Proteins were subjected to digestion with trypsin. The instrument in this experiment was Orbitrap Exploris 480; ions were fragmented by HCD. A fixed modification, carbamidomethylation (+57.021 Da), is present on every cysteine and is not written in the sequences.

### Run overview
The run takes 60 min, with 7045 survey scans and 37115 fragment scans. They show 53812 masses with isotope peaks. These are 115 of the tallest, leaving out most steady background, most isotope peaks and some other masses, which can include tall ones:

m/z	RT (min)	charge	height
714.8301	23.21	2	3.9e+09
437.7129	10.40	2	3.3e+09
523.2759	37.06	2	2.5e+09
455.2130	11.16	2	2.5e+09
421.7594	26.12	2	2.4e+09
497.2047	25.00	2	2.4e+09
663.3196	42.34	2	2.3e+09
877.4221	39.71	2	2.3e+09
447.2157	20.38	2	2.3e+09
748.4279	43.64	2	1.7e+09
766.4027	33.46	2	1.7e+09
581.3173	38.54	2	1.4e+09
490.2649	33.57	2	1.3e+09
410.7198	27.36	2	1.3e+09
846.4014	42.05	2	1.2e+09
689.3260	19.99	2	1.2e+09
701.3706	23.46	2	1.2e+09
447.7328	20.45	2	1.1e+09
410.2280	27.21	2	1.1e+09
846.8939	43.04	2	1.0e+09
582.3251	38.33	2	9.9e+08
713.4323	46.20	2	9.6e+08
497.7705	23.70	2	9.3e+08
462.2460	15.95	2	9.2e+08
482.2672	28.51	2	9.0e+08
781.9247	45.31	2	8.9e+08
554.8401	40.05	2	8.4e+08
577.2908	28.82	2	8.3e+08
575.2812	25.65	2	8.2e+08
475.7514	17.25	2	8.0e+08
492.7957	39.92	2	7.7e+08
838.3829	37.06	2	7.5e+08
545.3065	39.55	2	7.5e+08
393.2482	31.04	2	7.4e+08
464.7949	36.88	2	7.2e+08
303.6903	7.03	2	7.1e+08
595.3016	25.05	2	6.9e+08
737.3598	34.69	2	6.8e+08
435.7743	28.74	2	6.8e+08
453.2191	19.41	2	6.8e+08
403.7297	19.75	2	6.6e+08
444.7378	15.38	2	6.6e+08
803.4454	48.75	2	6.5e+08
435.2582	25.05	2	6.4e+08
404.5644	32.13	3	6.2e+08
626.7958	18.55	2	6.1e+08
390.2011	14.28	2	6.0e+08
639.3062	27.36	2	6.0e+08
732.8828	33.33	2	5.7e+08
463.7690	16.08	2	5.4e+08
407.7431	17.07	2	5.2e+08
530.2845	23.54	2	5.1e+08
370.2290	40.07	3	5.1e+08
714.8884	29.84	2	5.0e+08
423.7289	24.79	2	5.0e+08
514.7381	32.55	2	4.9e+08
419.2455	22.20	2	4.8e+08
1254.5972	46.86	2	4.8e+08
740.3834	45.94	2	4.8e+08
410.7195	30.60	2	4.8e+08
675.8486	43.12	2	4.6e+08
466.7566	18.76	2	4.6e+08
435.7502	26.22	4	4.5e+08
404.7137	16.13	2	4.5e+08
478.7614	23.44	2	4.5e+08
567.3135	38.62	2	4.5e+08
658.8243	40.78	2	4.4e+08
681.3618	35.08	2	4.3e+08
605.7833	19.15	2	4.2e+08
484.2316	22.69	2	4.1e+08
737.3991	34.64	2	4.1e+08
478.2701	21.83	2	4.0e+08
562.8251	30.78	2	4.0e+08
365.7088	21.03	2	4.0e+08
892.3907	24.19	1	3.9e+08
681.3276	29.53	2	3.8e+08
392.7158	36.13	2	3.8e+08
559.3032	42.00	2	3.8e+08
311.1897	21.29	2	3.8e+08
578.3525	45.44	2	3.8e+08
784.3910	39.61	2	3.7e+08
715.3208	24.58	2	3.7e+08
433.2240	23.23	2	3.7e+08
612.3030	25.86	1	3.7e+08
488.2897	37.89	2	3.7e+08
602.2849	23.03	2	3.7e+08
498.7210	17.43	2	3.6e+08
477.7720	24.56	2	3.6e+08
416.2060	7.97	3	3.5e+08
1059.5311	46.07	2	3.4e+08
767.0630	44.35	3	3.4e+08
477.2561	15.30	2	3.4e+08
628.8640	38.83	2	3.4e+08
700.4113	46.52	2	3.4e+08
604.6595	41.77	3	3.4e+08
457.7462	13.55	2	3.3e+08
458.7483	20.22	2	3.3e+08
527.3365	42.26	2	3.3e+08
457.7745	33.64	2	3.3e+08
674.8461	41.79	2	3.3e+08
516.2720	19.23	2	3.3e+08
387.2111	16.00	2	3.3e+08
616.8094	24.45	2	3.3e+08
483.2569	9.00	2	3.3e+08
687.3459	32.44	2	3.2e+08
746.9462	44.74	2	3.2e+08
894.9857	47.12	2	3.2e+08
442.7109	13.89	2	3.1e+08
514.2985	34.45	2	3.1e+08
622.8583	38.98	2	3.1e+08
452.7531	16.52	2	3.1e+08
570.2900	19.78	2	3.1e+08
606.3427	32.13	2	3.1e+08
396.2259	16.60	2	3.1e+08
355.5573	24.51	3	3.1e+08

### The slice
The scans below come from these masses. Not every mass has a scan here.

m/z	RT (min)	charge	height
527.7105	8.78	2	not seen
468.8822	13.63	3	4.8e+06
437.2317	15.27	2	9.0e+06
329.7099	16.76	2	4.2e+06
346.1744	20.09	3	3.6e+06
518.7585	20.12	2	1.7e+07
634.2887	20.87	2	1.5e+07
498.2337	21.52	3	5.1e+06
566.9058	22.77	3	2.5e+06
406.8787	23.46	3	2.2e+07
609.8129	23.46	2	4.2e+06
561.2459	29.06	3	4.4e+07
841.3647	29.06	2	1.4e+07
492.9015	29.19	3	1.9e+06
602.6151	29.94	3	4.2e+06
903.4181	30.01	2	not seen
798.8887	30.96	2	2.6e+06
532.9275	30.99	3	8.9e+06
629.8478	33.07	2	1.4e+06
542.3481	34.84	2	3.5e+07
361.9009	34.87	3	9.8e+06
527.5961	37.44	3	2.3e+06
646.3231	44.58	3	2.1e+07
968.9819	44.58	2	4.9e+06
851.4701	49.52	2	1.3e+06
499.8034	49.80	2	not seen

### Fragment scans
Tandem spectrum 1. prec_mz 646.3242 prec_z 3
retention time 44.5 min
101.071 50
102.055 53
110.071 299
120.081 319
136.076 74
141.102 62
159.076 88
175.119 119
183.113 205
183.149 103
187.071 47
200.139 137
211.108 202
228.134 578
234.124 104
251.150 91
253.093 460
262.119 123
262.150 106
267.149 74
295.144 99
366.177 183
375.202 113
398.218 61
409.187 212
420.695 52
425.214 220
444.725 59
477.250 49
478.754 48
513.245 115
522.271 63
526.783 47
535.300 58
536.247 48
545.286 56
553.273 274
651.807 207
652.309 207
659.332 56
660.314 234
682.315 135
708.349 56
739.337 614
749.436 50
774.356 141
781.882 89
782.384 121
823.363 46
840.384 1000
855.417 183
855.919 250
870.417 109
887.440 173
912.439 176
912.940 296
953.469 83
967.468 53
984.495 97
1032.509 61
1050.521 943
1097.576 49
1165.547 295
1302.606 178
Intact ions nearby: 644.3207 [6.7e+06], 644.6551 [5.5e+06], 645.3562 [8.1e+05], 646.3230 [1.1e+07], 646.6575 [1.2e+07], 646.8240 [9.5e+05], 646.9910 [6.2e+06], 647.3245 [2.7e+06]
Shortlist:
- INFFIHDPITGEQYSR	99%
Matched peaks: 101.071: immonium Q, 102.055: immonium E, 110.071: immonium H, 120.081: immonium F, 136.076: immonium Y, 159.076: internal TG, 175.119: y1, 187.071: internal GE, 200.139: a2, 211.108: b2-NH3, 228.134: b2, 234.124: internal NF-CO, 251.150: internal IH, 253.093: internal HD, 262.119: internal NF, 262.150: y2, 267.149: internal FF-CO, 295.144: internal FF, 366.177: internal IHD, 375.202: b3, 398.218: internal FIH, 409.187: internal NFF, 420.695: y7(2+), 425.214: y3, 513.245: internal FIHD, 522.271: b4, 536.247: y4-NH3, 545.286: internal FFIH, 553.273: y4, 651.807: y11(2+), 652.309: y11(2+)+i, 682.315: y5, 708.349: y12(2+), 739.337: y6, 781.882: y13(2+), 782.384: y13(2+)+i, 823.363: y7-NH3, 840.384: y7, 855.417: y14(2+), 855.919: y14(2+)+i, 870.417: b7-NH3, 887.440: b7, 912.439: y15(2+), 912.940: y15(2+)+i, 953.469: y8, 967.468: b8-NH3, 984.495: b8, 1032.509: y9-H2O, 1050.521: y9, 1097.576: b9, 1165.547: y10, 1302.606: y11

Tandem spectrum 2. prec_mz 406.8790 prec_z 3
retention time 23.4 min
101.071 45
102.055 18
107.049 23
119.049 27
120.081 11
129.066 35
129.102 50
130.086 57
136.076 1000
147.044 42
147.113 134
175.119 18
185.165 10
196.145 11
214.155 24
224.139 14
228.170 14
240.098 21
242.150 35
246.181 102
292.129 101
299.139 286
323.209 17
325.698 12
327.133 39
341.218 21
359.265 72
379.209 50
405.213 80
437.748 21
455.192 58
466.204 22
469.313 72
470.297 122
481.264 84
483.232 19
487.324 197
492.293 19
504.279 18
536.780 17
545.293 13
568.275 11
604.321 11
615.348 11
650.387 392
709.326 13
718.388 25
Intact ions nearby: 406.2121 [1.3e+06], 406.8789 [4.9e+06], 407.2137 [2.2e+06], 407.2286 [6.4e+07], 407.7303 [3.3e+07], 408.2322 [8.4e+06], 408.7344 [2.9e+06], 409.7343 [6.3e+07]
Shortlist:
- EQSRPELGFR	90%
Matched peaks: 101.071: immonium Q, 102.055: a1, 120.081: immonium F, 175.119: y1, 240.098: b2-H2O, 327.133: b3-H2O, 379.209: y3, 437.748: y7(2+), 481.264: y8(2+), 483.232: b4-H2O, 492.293: y4, 536.780: y9-NH3(2+), 545.293: y9(2+), 709.326: b6-H2O, 718.388: y6

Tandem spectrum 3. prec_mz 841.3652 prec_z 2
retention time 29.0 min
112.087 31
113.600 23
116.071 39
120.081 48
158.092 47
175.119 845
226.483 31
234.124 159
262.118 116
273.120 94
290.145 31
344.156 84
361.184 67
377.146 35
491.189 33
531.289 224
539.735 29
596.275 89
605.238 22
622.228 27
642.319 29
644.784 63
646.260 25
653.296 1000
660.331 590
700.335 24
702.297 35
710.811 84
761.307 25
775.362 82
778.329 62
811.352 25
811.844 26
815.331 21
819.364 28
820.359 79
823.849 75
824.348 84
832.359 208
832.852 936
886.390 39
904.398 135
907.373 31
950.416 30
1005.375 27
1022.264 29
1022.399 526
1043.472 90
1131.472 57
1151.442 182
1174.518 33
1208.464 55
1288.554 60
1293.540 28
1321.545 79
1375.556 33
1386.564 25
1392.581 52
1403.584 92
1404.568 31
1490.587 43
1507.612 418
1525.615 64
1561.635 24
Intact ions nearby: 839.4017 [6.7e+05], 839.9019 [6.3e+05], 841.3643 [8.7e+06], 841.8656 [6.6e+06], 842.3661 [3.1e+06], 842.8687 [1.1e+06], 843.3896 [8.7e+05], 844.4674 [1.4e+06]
Shortlist:
- NFDNMREDEGLADR	99%
Matched peaks: 112.087: immonium R-NH3, 120.081: immonium F, 158.092: y1-NH3, 175.119: y1, 234.124: a2, 262.118: b2, 273.120: y2-NH3, 290.145: y2, 344.156: y3-NH3, 361.184: y3, 377.146: b3, 491.189: b4, 531.289: y5, 596.275: y10(2+), 622.228: b5, 642.319: y6-H2O, 644.784: y11-NH3(2+), 653.296: y11(2+), 660.331: y6, 702.297: y12-NH3(2+), 710.811: y12(2+), 761.307: b6-NH3, 775.362: y7, 778.329: b6, 832.359: p-H2O(2+), 832.852: p-NH3(2+), 886.390: y8-H2O, 904.398: y8, 907.373: b7, 1005.375: b8-NH3, 1022.399: b8, 1043.472: y9-NH3, 1151.442: b9, 1174.518: y10-NH3, 1208.464: b10, 1288.554: y11-NH3, 1321.545: b11, 1375.556: b12-NH3, 1392.581: b12, 1403.584: y12-NH3, 1490.587: b13-NH3, 1507.612: b13

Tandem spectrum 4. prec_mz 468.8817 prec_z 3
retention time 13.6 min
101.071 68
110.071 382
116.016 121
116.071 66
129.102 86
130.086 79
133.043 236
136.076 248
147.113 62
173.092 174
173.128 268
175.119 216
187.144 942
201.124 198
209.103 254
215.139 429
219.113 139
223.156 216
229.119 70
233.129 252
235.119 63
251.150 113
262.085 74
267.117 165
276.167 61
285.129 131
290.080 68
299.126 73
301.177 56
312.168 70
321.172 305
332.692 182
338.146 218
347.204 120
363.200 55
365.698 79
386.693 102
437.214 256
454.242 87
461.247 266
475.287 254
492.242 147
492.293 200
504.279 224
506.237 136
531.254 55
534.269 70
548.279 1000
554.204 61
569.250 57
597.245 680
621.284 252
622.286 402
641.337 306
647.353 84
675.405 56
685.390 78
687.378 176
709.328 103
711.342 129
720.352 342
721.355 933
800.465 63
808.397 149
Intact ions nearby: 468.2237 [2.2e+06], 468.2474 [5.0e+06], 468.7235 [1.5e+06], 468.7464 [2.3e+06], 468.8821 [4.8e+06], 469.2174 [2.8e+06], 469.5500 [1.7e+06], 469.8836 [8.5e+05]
Shortlist:
- AHEVCPYSNATR	99%
Matched peaks: 110.071: immonium H, 133.043: immonium C(cam), 136.076: immonium Y, 175.119: y1, 209.103: b2, 219.113: b4(2+), 276.167: y2, 299.126: b5(2+), 338.146: b3, 347.204: y3, 437.214: b4, 461.247: y4, 531.254: y5-NH3, 548.279: y5, 569.250: a5, 597.245: b5, 711.342: y6, 808.397: y7
Further peaks fit a co-eluting peptide: TLVEETSR/2 at m/z 467.74, with 215.139: b2, 363.200: y3, 492.242: y4, 621.284: y5, 720.352: y6

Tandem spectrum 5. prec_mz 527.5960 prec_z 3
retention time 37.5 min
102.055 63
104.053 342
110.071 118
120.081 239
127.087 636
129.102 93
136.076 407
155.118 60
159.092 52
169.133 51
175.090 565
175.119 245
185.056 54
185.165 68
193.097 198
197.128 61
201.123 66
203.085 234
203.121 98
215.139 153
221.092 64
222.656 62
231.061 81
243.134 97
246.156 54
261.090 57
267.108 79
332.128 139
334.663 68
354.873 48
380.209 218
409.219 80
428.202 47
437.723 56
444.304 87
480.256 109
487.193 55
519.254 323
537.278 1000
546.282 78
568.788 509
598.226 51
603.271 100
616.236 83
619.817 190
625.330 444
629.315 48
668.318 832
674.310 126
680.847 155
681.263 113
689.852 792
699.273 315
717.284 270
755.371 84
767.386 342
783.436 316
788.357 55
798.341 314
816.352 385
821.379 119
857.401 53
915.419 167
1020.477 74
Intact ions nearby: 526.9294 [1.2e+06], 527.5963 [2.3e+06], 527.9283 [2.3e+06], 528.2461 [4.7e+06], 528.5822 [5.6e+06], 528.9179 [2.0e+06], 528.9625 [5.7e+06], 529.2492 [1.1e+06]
Shortlist:
- AMEIVYDEADLRR	99%
Matched peaks: 102.055: immonium E, 104.053: immonium M, 136.076: immonium Y, 175.090: a2, 175.119: y1, 203.085: b2, 222.656: y3(2+), 332.128: b3, 380.209: y6(2+), 437.723: y7(2+), 444.304: y3, 519.254: y8(2+), 568.788: y9(2+), 625.330: y10(2+), 680.847: y11-H2O(2+), 689.852: y11(2+), 755.371: y12(2+), 1020.477: y8-NH3
Further peaks fit a co-eluting peptide: EHGYETVVMGASFR/3 at m/z 528.25, with 267.108: b2, 409.219: y3, 480.256: y4, 487.193: b4, 537.278: y5, 616.236: b5, 668.318: y6, 717.284: b6, 767.386: y7, 816.352: b7, 915.419: b8

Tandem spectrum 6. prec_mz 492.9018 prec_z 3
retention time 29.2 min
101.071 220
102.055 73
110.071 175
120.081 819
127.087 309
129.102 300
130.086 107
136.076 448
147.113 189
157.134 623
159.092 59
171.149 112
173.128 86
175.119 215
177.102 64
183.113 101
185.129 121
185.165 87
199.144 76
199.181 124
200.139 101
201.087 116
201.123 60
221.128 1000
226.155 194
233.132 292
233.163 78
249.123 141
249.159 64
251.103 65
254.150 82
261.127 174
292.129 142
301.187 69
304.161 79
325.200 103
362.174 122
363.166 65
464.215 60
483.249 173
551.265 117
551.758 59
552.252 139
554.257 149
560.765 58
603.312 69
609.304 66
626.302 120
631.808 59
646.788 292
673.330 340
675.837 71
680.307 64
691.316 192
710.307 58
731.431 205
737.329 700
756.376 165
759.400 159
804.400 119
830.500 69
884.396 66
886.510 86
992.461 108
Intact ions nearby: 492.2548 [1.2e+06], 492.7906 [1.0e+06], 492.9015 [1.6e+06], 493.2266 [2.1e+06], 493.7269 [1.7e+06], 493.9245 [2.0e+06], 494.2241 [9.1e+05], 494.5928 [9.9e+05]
Shortlist:
- AIGDQGMLHSYER	99%
Matched peaks: 101.071: immonium Q, 102.055: immonium E, 110.071: immonium H, 136.076: immonium Y, 157.134: a2, 175.119: y1, 185.129: b2, 304.161: y2, 551.758: y9-H2O(2+), 552.252: y9-NH3(2+), 554.257: y4, 560.765: y9(2+), 646.788: y11(2+), 691.316: y5, 804.400: y6, 992.461: y8

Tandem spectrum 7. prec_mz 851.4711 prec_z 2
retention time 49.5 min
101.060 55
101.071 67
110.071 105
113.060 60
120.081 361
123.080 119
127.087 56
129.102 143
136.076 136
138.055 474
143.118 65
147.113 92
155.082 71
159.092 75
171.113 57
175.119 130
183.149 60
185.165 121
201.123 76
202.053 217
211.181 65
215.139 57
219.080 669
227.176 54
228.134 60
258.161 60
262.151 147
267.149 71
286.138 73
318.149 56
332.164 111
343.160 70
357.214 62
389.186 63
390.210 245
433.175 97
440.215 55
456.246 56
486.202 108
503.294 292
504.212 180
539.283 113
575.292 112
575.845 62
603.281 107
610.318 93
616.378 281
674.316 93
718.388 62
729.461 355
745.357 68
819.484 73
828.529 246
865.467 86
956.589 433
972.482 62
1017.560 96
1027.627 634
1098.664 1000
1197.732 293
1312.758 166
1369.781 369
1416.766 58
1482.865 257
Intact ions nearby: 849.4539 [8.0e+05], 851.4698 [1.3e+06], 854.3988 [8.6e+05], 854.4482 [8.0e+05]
Shortlist:
- AM[Oxidation]LGDVAAQVLLLQSR at M+1	99%
Matched peaks: 101.071: immonium Q, 143.118: internal LG-CO, 155.082: b2-CH4SO, 171.113: internal LG, 175.119: y1, 219.080: b2, 227.176: internal LL, 228.134: internal QV, 262.151: y2, 286.138: internal LGD, 318.149: internal M[Oxidation]LG, 332.164: b3, 343.160: internal GDVA, 389.186: b4, 390.210: y3, 433.175: internal M[Oxidation]LGD, 440.215: b5-CH4SO, 486.202: b5-H2O, 503.294: y4, 504.212: b5, 539.283: b6-CH4SO, 603.281: b6, 610.318: b7-CH4SO, 616.378: y5, 674.316: b7, 729.461: y6, 745.357: b8, 828.529: y7, 956.589: y8, 972.482: b10, 1027.627: y9, 1098.664: y10, 1197.732: y11, 1312.758: y12, 1369.781: y13, 1482.865: y14

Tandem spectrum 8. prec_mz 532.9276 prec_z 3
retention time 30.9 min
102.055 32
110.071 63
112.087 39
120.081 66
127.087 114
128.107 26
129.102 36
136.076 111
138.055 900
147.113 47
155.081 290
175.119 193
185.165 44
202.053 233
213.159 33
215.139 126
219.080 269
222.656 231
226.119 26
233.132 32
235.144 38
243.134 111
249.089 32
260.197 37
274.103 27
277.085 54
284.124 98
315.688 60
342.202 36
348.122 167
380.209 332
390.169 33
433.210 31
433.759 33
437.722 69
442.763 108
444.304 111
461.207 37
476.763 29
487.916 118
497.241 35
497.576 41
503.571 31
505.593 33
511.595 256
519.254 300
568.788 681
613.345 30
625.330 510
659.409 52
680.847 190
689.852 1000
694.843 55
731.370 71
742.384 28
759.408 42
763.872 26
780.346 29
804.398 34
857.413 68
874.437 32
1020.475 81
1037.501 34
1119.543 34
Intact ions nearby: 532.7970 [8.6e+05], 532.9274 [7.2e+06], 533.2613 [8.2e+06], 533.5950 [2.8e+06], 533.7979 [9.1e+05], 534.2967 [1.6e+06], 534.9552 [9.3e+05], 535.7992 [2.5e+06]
Relative to scan 5, the neutral mass is about 15.99 Da heavier. Shared peaks include that scan's y3, y3(2+), y6(2+), y7(2+), y8(2+), y9(2+), y10(2+) and y11(2+). Moved by the same mass: that scan's b2 to 219.080, b3 to 348.122.
Shortlist:
- AM[Oxidation]EIVYDEADLRR	99%
Matched peaks: 102.055: immonium E, 112.087: immonium R-NH3, 136.076: immonium Y, 155.081: b2-CH4SO, 175.119: y1, 185.165: internal IV-CO, 213.159: internal IV, 215.139: internal EI-CO, 219.080: b2, 222.656: y3(2+), 243.134: internal EI, 249.089: internal M[Oxidation]E-CO, 277.085: internal M[Oxidation]E, 284.124: b3-CH4SO, 315.688: y5(2+), 342.202: internal EIV, 348.122: b3, 380.209: y6(2+), 390.169: internal M[Oxidation]EI, 433.210: a4, 437.722: y7(2+), 444.304: y3, 461.207: b4, 511.595: p-CH4SO(3+), 519.254: y8(2+), 568.788: y9(2+), 613.345: y5-NH3, 625.330: y10(2+), 680.847: y11-H2O(2+), 689.852: y11(2+), 742.384: y6-NH3, 759.408: y6, 857.413: y7-NH3, 874.437: y7, 1020.475: y8-NH3, 1037.501: y8, 1119.543: y9-NH3

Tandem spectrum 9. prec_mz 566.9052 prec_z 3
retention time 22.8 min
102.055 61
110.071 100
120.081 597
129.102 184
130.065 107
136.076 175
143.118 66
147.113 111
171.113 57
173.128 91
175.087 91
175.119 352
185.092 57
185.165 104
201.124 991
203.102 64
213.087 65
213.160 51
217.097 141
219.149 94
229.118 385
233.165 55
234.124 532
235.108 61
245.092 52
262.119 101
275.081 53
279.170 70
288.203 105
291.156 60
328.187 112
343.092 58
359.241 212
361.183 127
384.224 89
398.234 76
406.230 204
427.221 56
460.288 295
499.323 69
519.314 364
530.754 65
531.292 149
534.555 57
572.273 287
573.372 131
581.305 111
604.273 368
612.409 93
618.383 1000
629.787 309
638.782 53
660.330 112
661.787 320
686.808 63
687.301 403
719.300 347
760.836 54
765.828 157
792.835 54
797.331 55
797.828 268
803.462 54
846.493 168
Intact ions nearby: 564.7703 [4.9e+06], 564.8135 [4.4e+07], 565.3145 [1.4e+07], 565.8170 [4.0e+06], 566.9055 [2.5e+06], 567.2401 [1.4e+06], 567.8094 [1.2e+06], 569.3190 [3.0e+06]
Relative to scan 3, the neutral mass is about 16.98 Da heavier. Shared peaks include that scan's b2, y1, y3, y5 and y6. Shifted by that mass, divided by the ion's charge: that scan's y11(2+) to 661.787, y12(2+) to 719.300.
Shortlist:
- NFDN[Deamidated]M[Oxidation]REDEGLADR	99%
Matched peaks: 102.055: immonium E, 120.081: immonium F, 175.119: y1, 234.124: a2, 245.092: b2-NH3, 262.119: b2, 361.183: y3, 530.754: y9(2+), 531.292: y5, 572.273: y10-CH4SO(2+), 604.273: y10(2+), 629.787: y11-CH4SO(2+), 660.330: y6, 661.787: y11(2+), 687.301: y12-CH4SO(2+), 719.300: y12(2+), 760.836: y13-CH4SO(2+), 792.835: y13(2+)

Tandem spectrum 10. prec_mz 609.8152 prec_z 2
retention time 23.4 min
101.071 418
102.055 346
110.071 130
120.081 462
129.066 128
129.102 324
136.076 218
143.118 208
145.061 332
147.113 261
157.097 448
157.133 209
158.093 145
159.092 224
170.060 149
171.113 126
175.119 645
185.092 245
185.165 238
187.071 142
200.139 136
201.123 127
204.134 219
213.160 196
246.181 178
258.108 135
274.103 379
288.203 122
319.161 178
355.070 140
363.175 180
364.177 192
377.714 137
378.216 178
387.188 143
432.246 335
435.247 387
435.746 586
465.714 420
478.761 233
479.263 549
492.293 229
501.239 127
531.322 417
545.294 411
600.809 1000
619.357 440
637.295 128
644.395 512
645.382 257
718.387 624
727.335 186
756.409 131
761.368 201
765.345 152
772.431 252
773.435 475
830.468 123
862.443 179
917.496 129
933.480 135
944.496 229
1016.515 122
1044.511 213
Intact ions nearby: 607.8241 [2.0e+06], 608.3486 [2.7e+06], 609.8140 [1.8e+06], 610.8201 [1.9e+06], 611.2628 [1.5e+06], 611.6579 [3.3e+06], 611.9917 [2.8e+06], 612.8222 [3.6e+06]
The same neutral mass as scan 2, in a different charge state and at about the same time. Shared peaks include scan 2's y1, y4, y6 and y9(2+).
Shortlist:
- EQSRPELGFR	98%
Matched peaks: 101.071: immonium Q, 102.055: a1, 120.081: immonium F, 158.093: y1-NH3, 175.119: y1, 258.108: b2, 492.293: y4, 501.239: b4, 545.294: y9(2+), 600.809: p-H2O(2+), 718.387: y6, 727.335: b6, 944.496: y8-NH3, 1016.515: a9, 1044.511: b9

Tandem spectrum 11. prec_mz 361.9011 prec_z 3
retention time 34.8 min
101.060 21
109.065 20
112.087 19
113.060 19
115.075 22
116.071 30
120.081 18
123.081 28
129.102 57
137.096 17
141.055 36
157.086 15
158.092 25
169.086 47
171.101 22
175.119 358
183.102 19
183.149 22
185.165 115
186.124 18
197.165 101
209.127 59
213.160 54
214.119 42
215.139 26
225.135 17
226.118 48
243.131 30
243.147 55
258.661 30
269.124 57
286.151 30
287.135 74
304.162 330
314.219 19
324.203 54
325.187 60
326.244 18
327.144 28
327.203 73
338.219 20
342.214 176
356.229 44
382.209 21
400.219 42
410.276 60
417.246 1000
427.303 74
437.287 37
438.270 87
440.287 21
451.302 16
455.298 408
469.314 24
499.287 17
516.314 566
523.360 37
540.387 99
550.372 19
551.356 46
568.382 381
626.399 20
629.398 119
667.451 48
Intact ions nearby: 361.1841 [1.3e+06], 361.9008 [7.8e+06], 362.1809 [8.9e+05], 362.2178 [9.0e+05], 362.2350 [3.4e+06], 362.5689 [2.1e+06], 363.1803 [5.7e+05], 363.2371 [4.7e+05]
Shortlist:
- KNVLLVIER	99%
Matched peaks: 112.087: immonium R-NH3, 158.092: y1-NH3, 175.119: y1, 185.165: internal VL-CO, 186.124: internal NV-CO, 209.127: y3(2+), 213.160: internal VL, 214.119: internal NV, 225.135: b2-H2O, 226.118: b2-NH3, 243.147: b2, 258.661: y4(2+), 286.151: y2-H2O, 287.135: y2-NH3, 304.162: y2, 314.219: a3, 324.203: b3-H2O, 325.187: b3-NH3, 326.244: internal VLL, 327.203: internal NVL, 342.214: b3, 356.229: p-NH3(3+), 400.219: y3-NH3, 417.246: y3, 427.303: a4, 437.287: b4-H2O, 438.270: b4-NH3, 440.287: internal NVLL, 455.298: b4, 499.287: y4-NH3, 516.314: y4, 540.387: a5, 550.372: b5-H2O, 551.356: b5-NH3, 568.382: b5, 629.398: y5, 667.451: b6

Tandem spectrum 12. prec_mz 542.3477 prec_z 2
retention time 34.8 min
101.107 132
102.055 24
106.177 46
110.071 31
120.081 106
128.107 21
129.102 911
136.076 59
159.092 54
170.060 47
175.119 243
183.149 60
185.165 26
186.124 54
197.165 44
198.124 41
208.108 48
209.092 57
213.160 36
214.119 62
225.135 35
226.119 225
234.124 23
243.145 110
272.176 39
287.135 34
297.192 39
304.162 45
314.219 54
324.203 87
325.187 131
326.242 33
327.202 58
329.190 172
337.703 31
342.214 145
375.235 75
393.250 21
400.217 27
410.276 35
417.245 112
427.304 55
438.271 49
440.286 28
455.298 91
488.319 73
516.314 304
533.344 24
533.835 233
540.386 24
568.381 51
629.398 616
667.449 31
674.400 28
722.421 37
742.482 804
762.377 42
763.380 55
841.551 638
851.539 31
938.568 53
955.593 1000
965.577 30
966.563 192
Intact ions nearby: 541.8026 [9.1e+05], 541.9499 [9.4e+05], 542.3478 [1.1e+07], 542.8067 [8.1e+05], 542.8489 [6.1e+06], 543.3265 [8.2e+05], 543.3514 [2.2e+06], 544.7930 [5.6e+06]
The same neutral mass as scan 11, at another charge and at about the same time. Shared peaks include scan 11's b4, b5, b6, y1, y2, y3, y4 and y5.
Shortlist:
- KNVLLVIER	99%
Matched peaks: 101.107: a1, 102.055: immonium E, 175.119: y1, 185.165: internal VL-CO, 186.124: internal NV-CO, 213.160: internal VL, 214.119: internal NV, 225.135: b2-H2O, 226.119: b2-NH3, 243.145: b2, 287.135: y2-NH3, 304.162: y2, 314.219: a3, 324.203: b3-H2O, 325.187: b3-NH3, 326.242: internal VLL, 327.202: internal NVL, 342.214: b3, 400.217: y3-NH3, 417.245: y3, 427.304: a4, 438.271: b4-NH3, 440.286: internal NVLL, 455.298: b4, 516.314: y4, 533.344: p-H2O(2+), 533.835: p-NH3(2+), 540.386: a5, 568.381: b5, 629.398: y5, 667.449: b6, 742.482: y6, 841.551: y7, 938.568: y8-NH3, 955.593: y8

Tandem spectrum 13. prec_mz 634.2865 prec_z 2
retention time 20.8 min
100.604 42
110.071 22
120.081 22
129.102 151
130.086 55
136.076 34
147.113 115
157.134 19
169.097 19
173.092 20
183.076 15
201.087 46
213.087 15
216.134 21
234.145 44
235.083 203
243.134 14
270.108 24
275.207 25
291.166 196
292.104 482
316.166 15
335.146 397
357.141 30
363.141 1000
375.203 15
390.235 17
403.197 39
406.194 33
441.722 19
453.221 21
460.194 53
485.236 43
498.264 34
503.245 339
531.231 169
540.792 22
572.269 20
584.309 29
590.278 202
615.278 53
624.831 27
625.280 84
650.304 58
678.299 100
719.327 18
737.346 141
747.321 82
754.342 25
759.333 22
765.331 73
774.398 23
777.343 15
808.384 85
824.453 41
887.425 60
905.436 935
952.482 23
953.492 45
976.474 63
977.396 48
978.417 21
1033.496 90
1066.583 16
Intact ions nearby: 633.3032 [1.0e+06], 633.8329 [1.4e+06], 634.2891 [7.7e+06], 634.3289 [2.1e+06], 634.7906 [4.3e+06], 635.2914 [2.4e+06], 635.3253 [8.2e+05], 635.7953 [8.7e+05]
Shortlist:
- HN[Ammonia-loss]GAPAFSPDGSK	75%
Matched peaks: 110.071: immonium H, 120.081: immonium F, 129.102: y1-H2O, 130.086: y1-NH3, 147.113: y1, 169.097: internal AP, 213.087: internal PD, 216.134: y2-H2O, 234.145: y2, 235.083: b2, 270.108: internal PDG, 291.166: y3, 292.104: b3, 316.166: internal PAF, 335.146: a4, 357.141: internal SPDG, 363.141: b4, 403.197: internal PAFS, 406.194: y4, 453.221: y9(2+), 460.194: b5, 485.236: y5-H2O, 503.245: y5, 531.231: b6, 572.269: y6-H2O, 590.278: y6, 615.278: internal PAFSPD, 625.280: p-H2O(2+), 650.304: a7, 678.299: b7, 737.346: y7, 747.321: b8-H2O, 765.331: b8, 808.384: y8, 887.425: y9-H2O, 905.436: y9, 976.474: y10, 1033.496: y11

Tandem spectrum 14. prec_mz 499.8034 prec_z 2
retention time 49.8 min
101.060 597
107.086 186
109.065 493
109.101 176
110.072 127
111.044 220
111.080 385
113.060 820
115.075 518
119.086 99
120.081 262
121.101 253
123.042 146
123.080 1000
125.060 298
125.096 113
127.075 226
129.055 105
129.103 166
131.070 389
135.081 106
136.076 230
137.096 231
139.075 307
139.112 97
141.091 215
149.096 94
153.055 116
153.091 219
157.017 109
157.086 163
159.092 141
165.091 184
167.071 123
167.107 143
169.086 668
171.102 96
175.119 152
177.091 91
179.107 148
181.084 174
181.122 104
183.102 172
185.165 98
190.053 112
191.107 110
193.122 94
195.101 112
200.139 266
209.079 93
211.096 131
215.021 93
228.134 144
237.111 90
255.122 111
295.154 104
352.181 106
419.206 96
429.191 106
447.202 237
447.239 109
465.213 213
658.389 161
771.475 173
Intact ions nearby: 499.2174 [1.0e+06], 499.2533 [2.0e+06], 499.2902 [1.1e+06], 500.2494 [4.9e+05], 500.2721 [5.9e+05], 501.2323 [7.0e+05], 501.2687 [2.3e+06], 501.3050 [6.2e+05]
Shortlist:
- VQIEIQIR	30%
Matched peaks: 175.119: y1, 200.139: a2, 228.134: b2, 658.389: y5, 771.475: y6

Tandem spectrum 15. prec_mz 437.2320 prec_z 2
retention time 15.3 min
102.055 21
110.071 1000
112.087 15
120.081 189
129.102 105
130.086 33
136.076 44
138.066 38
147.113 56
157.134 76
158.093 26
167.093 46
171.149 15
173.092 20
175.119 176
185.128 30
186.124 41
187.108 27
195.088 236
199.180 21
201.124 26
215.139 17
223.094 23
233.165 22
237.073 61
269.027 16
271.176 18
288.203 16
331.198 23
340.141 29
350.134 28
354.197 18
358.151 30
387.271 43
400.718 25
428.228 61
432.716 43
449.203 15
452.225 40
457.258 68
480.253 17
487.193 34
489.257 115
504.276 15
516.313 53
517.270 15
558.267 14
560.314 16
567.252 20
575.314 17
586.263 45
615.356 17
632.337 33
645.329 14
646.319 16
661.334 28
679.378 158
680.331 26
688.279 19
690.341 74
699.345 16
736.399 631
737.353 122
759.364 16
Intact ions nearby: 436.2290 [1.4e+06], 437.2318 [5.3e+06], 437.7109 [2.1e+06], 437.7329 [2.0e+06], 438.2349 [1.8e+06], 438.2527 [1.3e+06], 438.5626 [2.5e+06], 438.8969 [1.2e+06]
Shortlist:
- HGYEVIR	99%
Matched peaks: 102.055: immonium E, 110.071: immonium H, 112.087: immonium R-NH3, 136.076: immonium Y, 158.093: y1-NH3, 167.093: a2, 175.119: y1, 195.088: b2, 271.176: y2-NH3, 288.203: y2, 340.141: b3-H2O, 350.134: internal GYE, 358.151: b3, 387.271: y3, 428.228: p-H2O(2+), 449.203: internal GYEV, 487.193: b4, 516.313: y4, 558.267: a5, 586.263: b5, 679.378: y5, 699.345: b6, 736.399: y6

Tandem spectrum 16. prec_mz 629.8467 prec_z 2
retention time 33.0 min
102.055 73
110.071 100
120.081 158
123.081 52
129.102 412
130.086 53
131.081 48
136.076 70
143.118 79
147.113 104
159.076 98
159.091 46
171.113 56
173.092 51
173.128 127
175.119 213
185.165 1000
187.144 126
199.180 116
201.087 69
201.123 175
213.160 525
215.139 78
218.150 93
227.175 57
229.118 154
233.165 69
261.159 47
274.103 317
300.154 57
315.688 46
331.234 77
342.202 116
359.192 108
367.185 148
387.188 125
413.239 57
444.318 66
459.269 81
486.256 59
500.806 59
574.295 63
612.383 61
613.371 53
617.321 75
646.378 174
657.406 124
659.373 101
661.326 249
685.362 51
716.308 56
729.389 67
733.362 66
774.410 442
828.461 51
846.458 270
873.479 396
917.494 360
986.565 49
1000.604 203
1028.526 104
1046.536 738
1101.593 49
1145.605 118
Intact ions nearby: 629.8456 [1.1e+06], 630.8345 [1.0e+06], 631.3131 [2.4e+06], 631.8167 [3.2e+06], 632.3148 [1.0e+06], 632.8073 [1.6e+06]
Shortlist:
- IVEAAESDILAK	99%
Matched peaks: 102.055: immonium E, 129.102: y1-H2O, 130.086: y1-NH3, 147.113: y1, 173.092: internal EA-CO, 185.165: a2, 199.180: internal IL-CO, 201.087: internal EA, 201.123: y2-NH3, 213.160: b2, 218.150: y2, 227.175: internal IL, 229.118: internal VE, 300.154: internal VEA, 331.234: y3, 342.202: b3, 413.239: b4, 444.318: y4, 646.378: y6, 846.458: y8, 917.494: y9, 1028.526: y10-H2O, 1046.536: y10, 1145.605: y11
Further peaks fit a co-eluting peptide: SADIVLSDANVR/2 at m/z 630.33, with 159.076: b2, 175.119: y1, 274.103: b3, 387.188: b4, 459.269: y4, 486.256: b5, 574.295: y5, 661.326: y6, 774.410: y7, 873.479: y8, 986.565: y9, 1101.593: y10

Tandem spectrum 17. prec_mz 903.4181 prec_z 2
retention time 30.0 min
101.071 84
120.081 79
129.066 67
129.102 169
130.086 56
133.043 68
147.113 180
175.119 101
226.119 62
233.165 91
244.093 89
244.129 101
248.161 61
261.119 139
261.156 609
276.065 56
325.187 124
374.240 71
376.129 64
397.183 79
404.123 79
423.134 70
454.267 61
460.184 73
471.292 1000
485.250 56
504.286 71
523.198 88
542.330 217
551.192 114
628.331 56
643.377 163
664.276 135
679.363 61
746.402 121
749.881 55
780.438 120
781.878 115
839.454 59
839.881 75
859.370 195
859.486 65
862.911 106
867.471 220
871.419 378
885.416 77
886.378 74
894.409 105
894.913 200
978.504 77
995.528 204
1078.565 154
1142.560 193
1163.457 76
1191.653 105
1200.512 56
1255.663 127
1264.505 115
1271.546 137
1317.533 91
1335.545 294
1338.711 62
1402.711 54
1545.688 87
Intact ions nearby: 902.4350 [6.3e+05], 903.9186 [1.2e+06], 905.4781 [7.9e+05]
Shortlist:
- GADCFLM[Oxidation]QSHTAPINK	99%
Matched peaks: 101.071: a2, 120.081: immonium F, 129.066: b2, 129.102: y1-H2O, 130.086: y1-NH3, 133.043: immonium C(cam), 147.113: y1, 244.093: b3, 244.129: y2-NH3, 261.156: y2, 276.065: internal DC, 325.187: internal PIN, 374.240: y3, 376.129: a4, 397.183: internal SHTA, 404.123: b4, 423.134: internal DCF, 454.267: y4-NH3, 471.292: y4, 523.198: a5, 542.330: y5, 551.192: b5, 628.331: y11(2+), 643.377: y6, 664.276: b6, 749.881: y13-CH4SO(2+), 780.438: y7, 781.878: y13(2+), 867.471: y8, 871.419: p-CH4SO(2+), 894.409: p-H2O(2+), 894.913: p-NH3(2+), 978.504: y9-NH3, 995.528: y9, 1078.565: y10-CH4SO, 1142.560: y10, 1163.457: b10, 1191.653: y11-CH4SO, 1200.512: b11-CH4SO, 1264.505: b11, 1271.546: b12-CH4SO, 1317.533: b12-H2O, 1335.545: b12, 1338.711: y12-CH4SO, 1402.711: y12, 1545.688: b14

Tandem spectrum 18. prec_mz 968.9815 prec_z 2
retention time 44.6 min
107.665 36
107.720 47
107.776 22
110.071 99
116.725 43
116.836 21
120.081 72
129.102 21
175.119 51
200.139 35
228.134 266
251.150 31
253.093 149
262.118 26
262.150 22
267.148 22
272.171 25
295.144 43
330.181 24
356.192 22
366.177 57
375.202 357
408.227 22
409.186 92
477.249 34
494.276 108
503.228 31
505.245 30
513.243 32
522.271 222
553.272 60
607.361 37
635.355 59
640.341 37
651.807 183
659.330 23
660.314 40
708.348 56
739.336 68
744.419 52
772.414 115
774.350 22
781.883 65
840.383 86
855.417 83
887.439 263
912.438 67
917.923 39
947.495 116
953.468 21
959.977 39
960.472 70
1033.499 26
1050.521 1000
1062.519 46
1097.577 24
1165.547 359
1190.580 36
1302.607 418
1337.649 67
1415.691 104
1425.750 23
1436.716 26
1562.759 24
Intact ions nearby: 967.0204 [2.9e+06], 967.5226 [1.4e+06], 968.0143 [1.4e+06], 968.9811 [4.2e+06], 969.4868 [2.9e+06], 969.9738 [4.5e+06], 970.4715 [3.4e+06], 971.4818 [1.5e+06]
Same neutral mass as scan 1, at another charge and at about the same time. Shared peaks include scan 1's y9, y10, y11, y11(2+), y12(2+), y13(2+), y14(2+) and y15(2+).
Shortlist:
- INFFIHDPITGEQYSR	99%
Matched peaks: 110.071: immonium H, 120.081: immonium F, 175.119: y1, 200.139: a2, 228.134: b2, 251.150: internal IH, 253.093: internal HD, 262.118: internal NF, 262.150: y2, 267.148: internal FF-CO, 295.144: internal FF, 366.177: internal IHD, 375.202: b3, 408.227: internal FFI, 409.186: internal NFF, 494.276: a4, 505.245: b4-NH3, 513.243: internal FIHD, 522.271: b4, 553.272: y4, 607.361: a5, 635.355: b5, 651.807: y11(2+), 708.348: y12(2+), 739.336: y6, 744.419: a6, 772.414: b6, 781.883: y13(2+), 840.383: y7, 855.417: y14(2+), 887.439: b7, 912.438: y15(2+), 953.468: y8, 959.977: p-H2O(2+), 960.472: p-NH3(2+), 1033.499: y9-NH3, 1050.521: y9, 1097.577: b9, 1165.547: y10, 1302.607: y11, 1415.691: y12, 1562.759: y13

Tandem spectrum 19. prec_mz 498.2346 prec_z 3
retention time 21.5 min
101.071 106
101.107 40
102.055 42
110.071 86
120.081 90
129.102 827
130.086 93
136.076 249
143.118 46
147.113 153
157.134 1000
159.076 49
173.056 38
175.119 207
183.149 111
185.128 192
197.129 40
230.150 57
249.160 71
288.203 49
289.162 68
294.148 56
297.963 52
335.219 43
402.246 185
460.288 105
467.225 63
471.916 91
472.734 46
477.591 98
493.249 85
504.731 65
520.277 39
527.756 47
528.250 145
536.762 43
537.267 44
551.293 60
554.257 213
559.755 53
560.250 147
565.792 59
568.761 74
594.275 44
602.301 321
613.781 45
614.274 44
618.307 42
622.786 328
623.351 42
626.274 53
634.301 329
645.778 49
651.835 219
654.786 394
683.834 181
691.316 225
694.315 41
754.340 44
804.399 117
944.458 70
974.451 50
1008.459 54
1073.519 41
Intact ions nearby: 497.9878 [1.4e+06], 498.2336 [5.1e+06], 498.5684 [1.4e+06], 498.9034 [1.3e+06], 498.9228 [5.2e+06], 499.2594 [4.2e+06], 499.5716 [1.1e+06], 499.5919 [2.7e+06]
Against scan 6, the neutral mass is about 16.00 Da heavier. Recurring here: that scan's b2, y1, y4, y5 and y6. Shifted by that mass, divided by the ion's charge: that scan's y8 to 1008.459, y9(2+) to 568.761, y11(2+) to 654.786.
Shortlist:
- AIGDQGM[Oxidation]LHSYER	99%
Matched peaks: 101.071: immonium Q, 102.055: immonium E, 110.071: immonium H, 136.076: immonium Y, 157.134: a2, 175.119: y1, 185.128: b2, 467.225: y3, 472.734: y8-CH4SO(2+), 504.731: y8(2+), 536.762: y9-CH4SO(2+), 537.267: y9-CH4SO(2+)+i, 554.257: y4, 559.755: y9-H2O(2+), 560.250: y9-NH3(2+), 568.761: y9(2+), 594.275: y10-CH4SO(2+), 622.786: y11-CH4SO(2+), 626.274: y10(2+), 645.778: y11-H2O(2+), 654.786: y11(2+), 691.316: y5, 804.399: y6, 944.458: y8-CH4SO, 1008.459: y8

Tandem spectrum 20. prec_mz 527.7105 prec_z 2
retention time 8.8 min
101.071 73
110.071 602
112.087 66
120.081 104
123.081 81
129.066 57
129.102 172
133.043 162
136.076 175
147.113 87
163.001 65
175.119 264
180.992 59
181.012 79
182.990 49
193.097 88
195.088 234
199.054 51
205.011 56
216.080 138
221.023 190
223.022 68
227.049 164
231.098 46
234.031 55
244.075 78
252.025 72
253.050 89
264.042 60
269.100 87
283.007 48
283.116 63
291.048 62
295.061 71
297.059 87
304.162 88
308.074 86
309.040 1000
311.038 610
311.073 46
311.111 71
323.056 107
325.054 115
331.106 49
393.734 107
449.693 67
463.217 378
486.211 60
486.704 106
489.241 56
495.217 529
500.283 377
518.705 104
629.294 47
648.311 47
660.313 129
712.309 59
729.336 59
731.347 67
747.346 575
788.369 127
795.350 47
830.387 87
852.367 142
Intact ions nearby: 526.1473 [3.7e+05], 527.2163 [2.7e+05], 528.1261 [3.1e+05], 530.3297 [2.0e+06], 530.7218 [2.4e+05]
Shortlist:
- CM[Oxidation]SCPVER	99%
Matched peaks: 112.087: immonium R-NH3, 133.043: a1, 175.119: y1, 244.075: b2-CH4SO, 304.162: y2, 308.074: b2, 331.106: b3-CH4SO, 500.283: y4, 518.705: p-H2O(2+), 660.313: y5, 729.336: y6-H2O, 747.346: y6, 830.387: y7-CH4SO

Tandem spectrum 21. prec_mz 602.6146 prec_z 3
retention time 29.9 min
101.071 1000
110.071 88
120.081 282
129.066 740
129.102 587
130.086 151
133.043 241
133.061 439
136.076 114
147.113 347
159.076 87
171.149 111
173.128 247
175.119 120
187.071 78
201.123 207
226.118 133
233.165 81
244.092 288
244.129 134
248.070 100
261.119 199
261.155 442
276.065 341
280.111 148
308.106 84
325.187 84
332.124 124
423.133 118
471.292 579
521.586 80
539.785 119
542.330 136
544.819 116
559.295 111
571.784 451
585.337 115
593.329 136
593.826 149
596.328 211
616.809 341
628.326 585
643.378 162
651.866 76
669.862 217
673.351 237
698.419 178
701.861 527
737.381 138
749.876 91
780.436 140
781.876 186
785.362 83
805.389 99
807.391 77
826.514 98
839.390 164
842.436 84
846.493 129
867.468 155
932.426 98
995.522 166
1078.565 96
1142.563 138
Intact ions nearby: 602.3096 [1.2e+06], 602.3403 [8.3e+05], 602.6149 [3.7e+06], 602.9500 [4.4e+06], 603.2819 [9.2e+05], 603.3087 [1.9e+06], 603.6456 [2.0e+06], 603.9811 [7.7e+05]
Same neutral mass as scan 17, at another charge and at about the same time. The peaks in common include that scan's y5, y6, y7, y8, y9, y10, y11(2+) and y13(2+).
Shortlist:
- GADCFLM[Oxidation]QSHTAPINK	99%
Matched peaks: 101.071: a2, 110.071: immonium H, 120.081: immonium F, 129.066: b2, 129.102: y1-H2O, 130.086: y1-NH3, 133.043: immonium C(cam), 147.113: y1, 159.076: internal AD-CO, 187.071: internal AD, 244.092: b3, 244.129: y2-NH3, 248.070: internal DC-CO, 261.155: y2, 276.065: internal DC, 280.111: internal CF-CO, 308.106: internal CF, 325.187: internal PIN, 423.133: internal DCF, 471.292: y4, 521.586: y13(3+), 539.785: y10-CH4SO(2+), 542.330: y5, 571.784: y10(2+), 596.328: y11-CH4SO(2+), 628.326: y11(2+), 643.378: y6, 669.862: y12-CH4SO(2+), 701.861: y12(2+), 749.876: y13-CH4SO(2+), 780.436: y7, 781.876: y13(2+), 807.391: y14-CH4SO(2+), 839.390: y14(2+), 867.468: y8, 995.522: y9, 1078.565: y10-CH4SO, 1142.563: y10

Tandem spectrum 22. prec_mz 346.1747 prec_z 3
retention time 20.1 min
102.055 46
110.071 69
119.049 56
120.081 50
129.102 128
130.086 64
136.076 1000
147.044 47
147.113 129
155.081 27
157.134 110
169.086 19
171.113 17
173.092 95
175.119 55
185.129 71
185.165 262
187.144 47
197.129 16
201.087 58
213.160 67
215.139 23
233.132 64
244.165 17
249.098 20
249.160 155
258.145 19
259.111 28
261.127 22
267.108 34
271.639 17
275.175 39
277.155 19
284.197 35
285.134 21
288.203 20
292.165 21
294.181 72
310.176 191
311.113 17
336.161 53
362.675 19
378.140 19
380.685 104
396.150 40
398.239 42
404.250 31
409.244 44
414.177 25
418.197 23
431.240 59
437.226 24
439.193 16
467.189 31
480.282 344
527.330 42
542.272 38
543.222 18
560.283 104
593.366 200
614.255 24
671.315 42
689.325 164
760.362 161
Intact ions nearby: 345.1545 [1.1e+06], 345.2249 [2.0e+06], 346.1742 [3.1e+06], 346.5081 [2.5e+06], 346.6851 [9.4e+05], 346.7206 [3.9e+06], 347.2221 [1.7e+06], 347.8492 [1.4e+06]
Shortlist:
- YLAEEHFK	99%
Matched peaks: 102.055: immonium E, 110.071: immonium H, 120.081: immonium F, 129.102: y1-H2O, 130.086: y1-NH3, 136.076: immonium Y, 147.113: y1, 157.134: internal LA-CO, 173.092: internal AE-CO, 185.129: internal LA, 201.087: internal AE, 249.098: internal EH-H2O, 249.160: a2, 267.108: internal EH, 271.639: y4-H2O(2+), 277.155: b2, 285.134: internal HF, 294.181: y2, 336.161: y5-H2O(2+), 378.140: internal EEH-H2O, 380.685: y6(2+), 396.150: internal EEH, 414.177: internal EHF, 431.240: y3, 437.226: y7(2+), 467.189: internal AEEH, 542.272: y4-H2O, 543.222: internal EEHF, 560.283: y4, 671.315: y5-H2O, 689.325: y5, 760.362: y6

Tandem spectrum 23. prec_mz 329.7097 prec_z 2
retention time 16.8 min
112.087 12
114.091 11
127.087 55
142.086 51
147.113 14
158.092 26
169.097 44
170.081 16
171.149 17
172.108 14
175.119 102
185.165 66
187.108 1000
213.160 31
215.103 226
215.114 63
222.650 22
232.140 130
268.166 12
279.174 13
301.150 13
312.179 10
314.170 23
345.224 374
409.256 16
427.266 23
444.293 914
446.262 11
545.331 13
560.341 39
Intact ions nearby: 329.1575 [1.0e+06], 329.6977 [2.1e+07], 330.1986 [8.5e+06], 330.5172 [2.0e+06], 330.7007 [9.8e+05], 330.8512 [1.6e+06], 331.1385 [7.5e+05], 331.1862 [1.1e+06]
Shortlist: no confident match

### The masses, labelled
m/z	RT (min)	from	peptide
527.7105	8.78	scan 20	CM[Oxidation]SCPVER
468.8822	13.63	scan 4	AHEVCPYSNATR
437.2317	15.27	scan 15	HGYEVIR
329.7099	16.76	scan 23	unknown
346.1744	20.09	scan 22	YLAEEHFK
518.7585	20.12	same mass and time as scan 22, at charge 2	YLAEEHFK
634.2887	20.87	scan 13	HN[Ammonia-loss]GAPAFSPDGSK (uncertain)
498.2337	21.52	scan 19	AIGDQGM[Oxidation]LHSYER
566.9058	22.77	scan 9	NFDN[Deamidated]M[Oxidation]REDEGLADR
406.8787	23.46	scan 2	EQSRPELGFR
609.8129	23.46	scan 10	EQSRPELGFR
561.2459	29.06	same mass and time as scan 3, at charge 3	NFDNMREDEGLADR
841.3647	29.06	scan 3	NFDNMREDEGLADR
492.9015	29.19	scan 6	AIGDQGMLHSYER
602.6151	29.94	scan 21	GADCFLM[Oxidation]QSHTAPINK
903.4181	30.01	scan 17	GADCFLM[Oxidation]QSHTAPINK
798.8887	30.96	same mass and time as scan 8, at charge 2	AM[Oxidation]EIVYDEADLRR
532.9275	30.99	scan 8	AM[Oxidation]EIVYDEADLRR
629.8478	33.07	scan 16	IVEAAESDILAK
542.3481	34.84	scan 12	KNVLLVIER
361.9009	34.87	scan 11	KNVLLVIER
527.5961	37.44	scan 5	AMEIVYDEADLRR
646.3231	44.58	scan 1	INFFIHDPITGEQYSR
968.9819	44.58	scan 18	INFFIHDPITGEQYSR
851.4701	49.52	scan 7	AM[Oxidation]LGDVAAQVLLLQSR at M+1
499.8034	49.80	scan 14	VQIEIQIR (only a guess)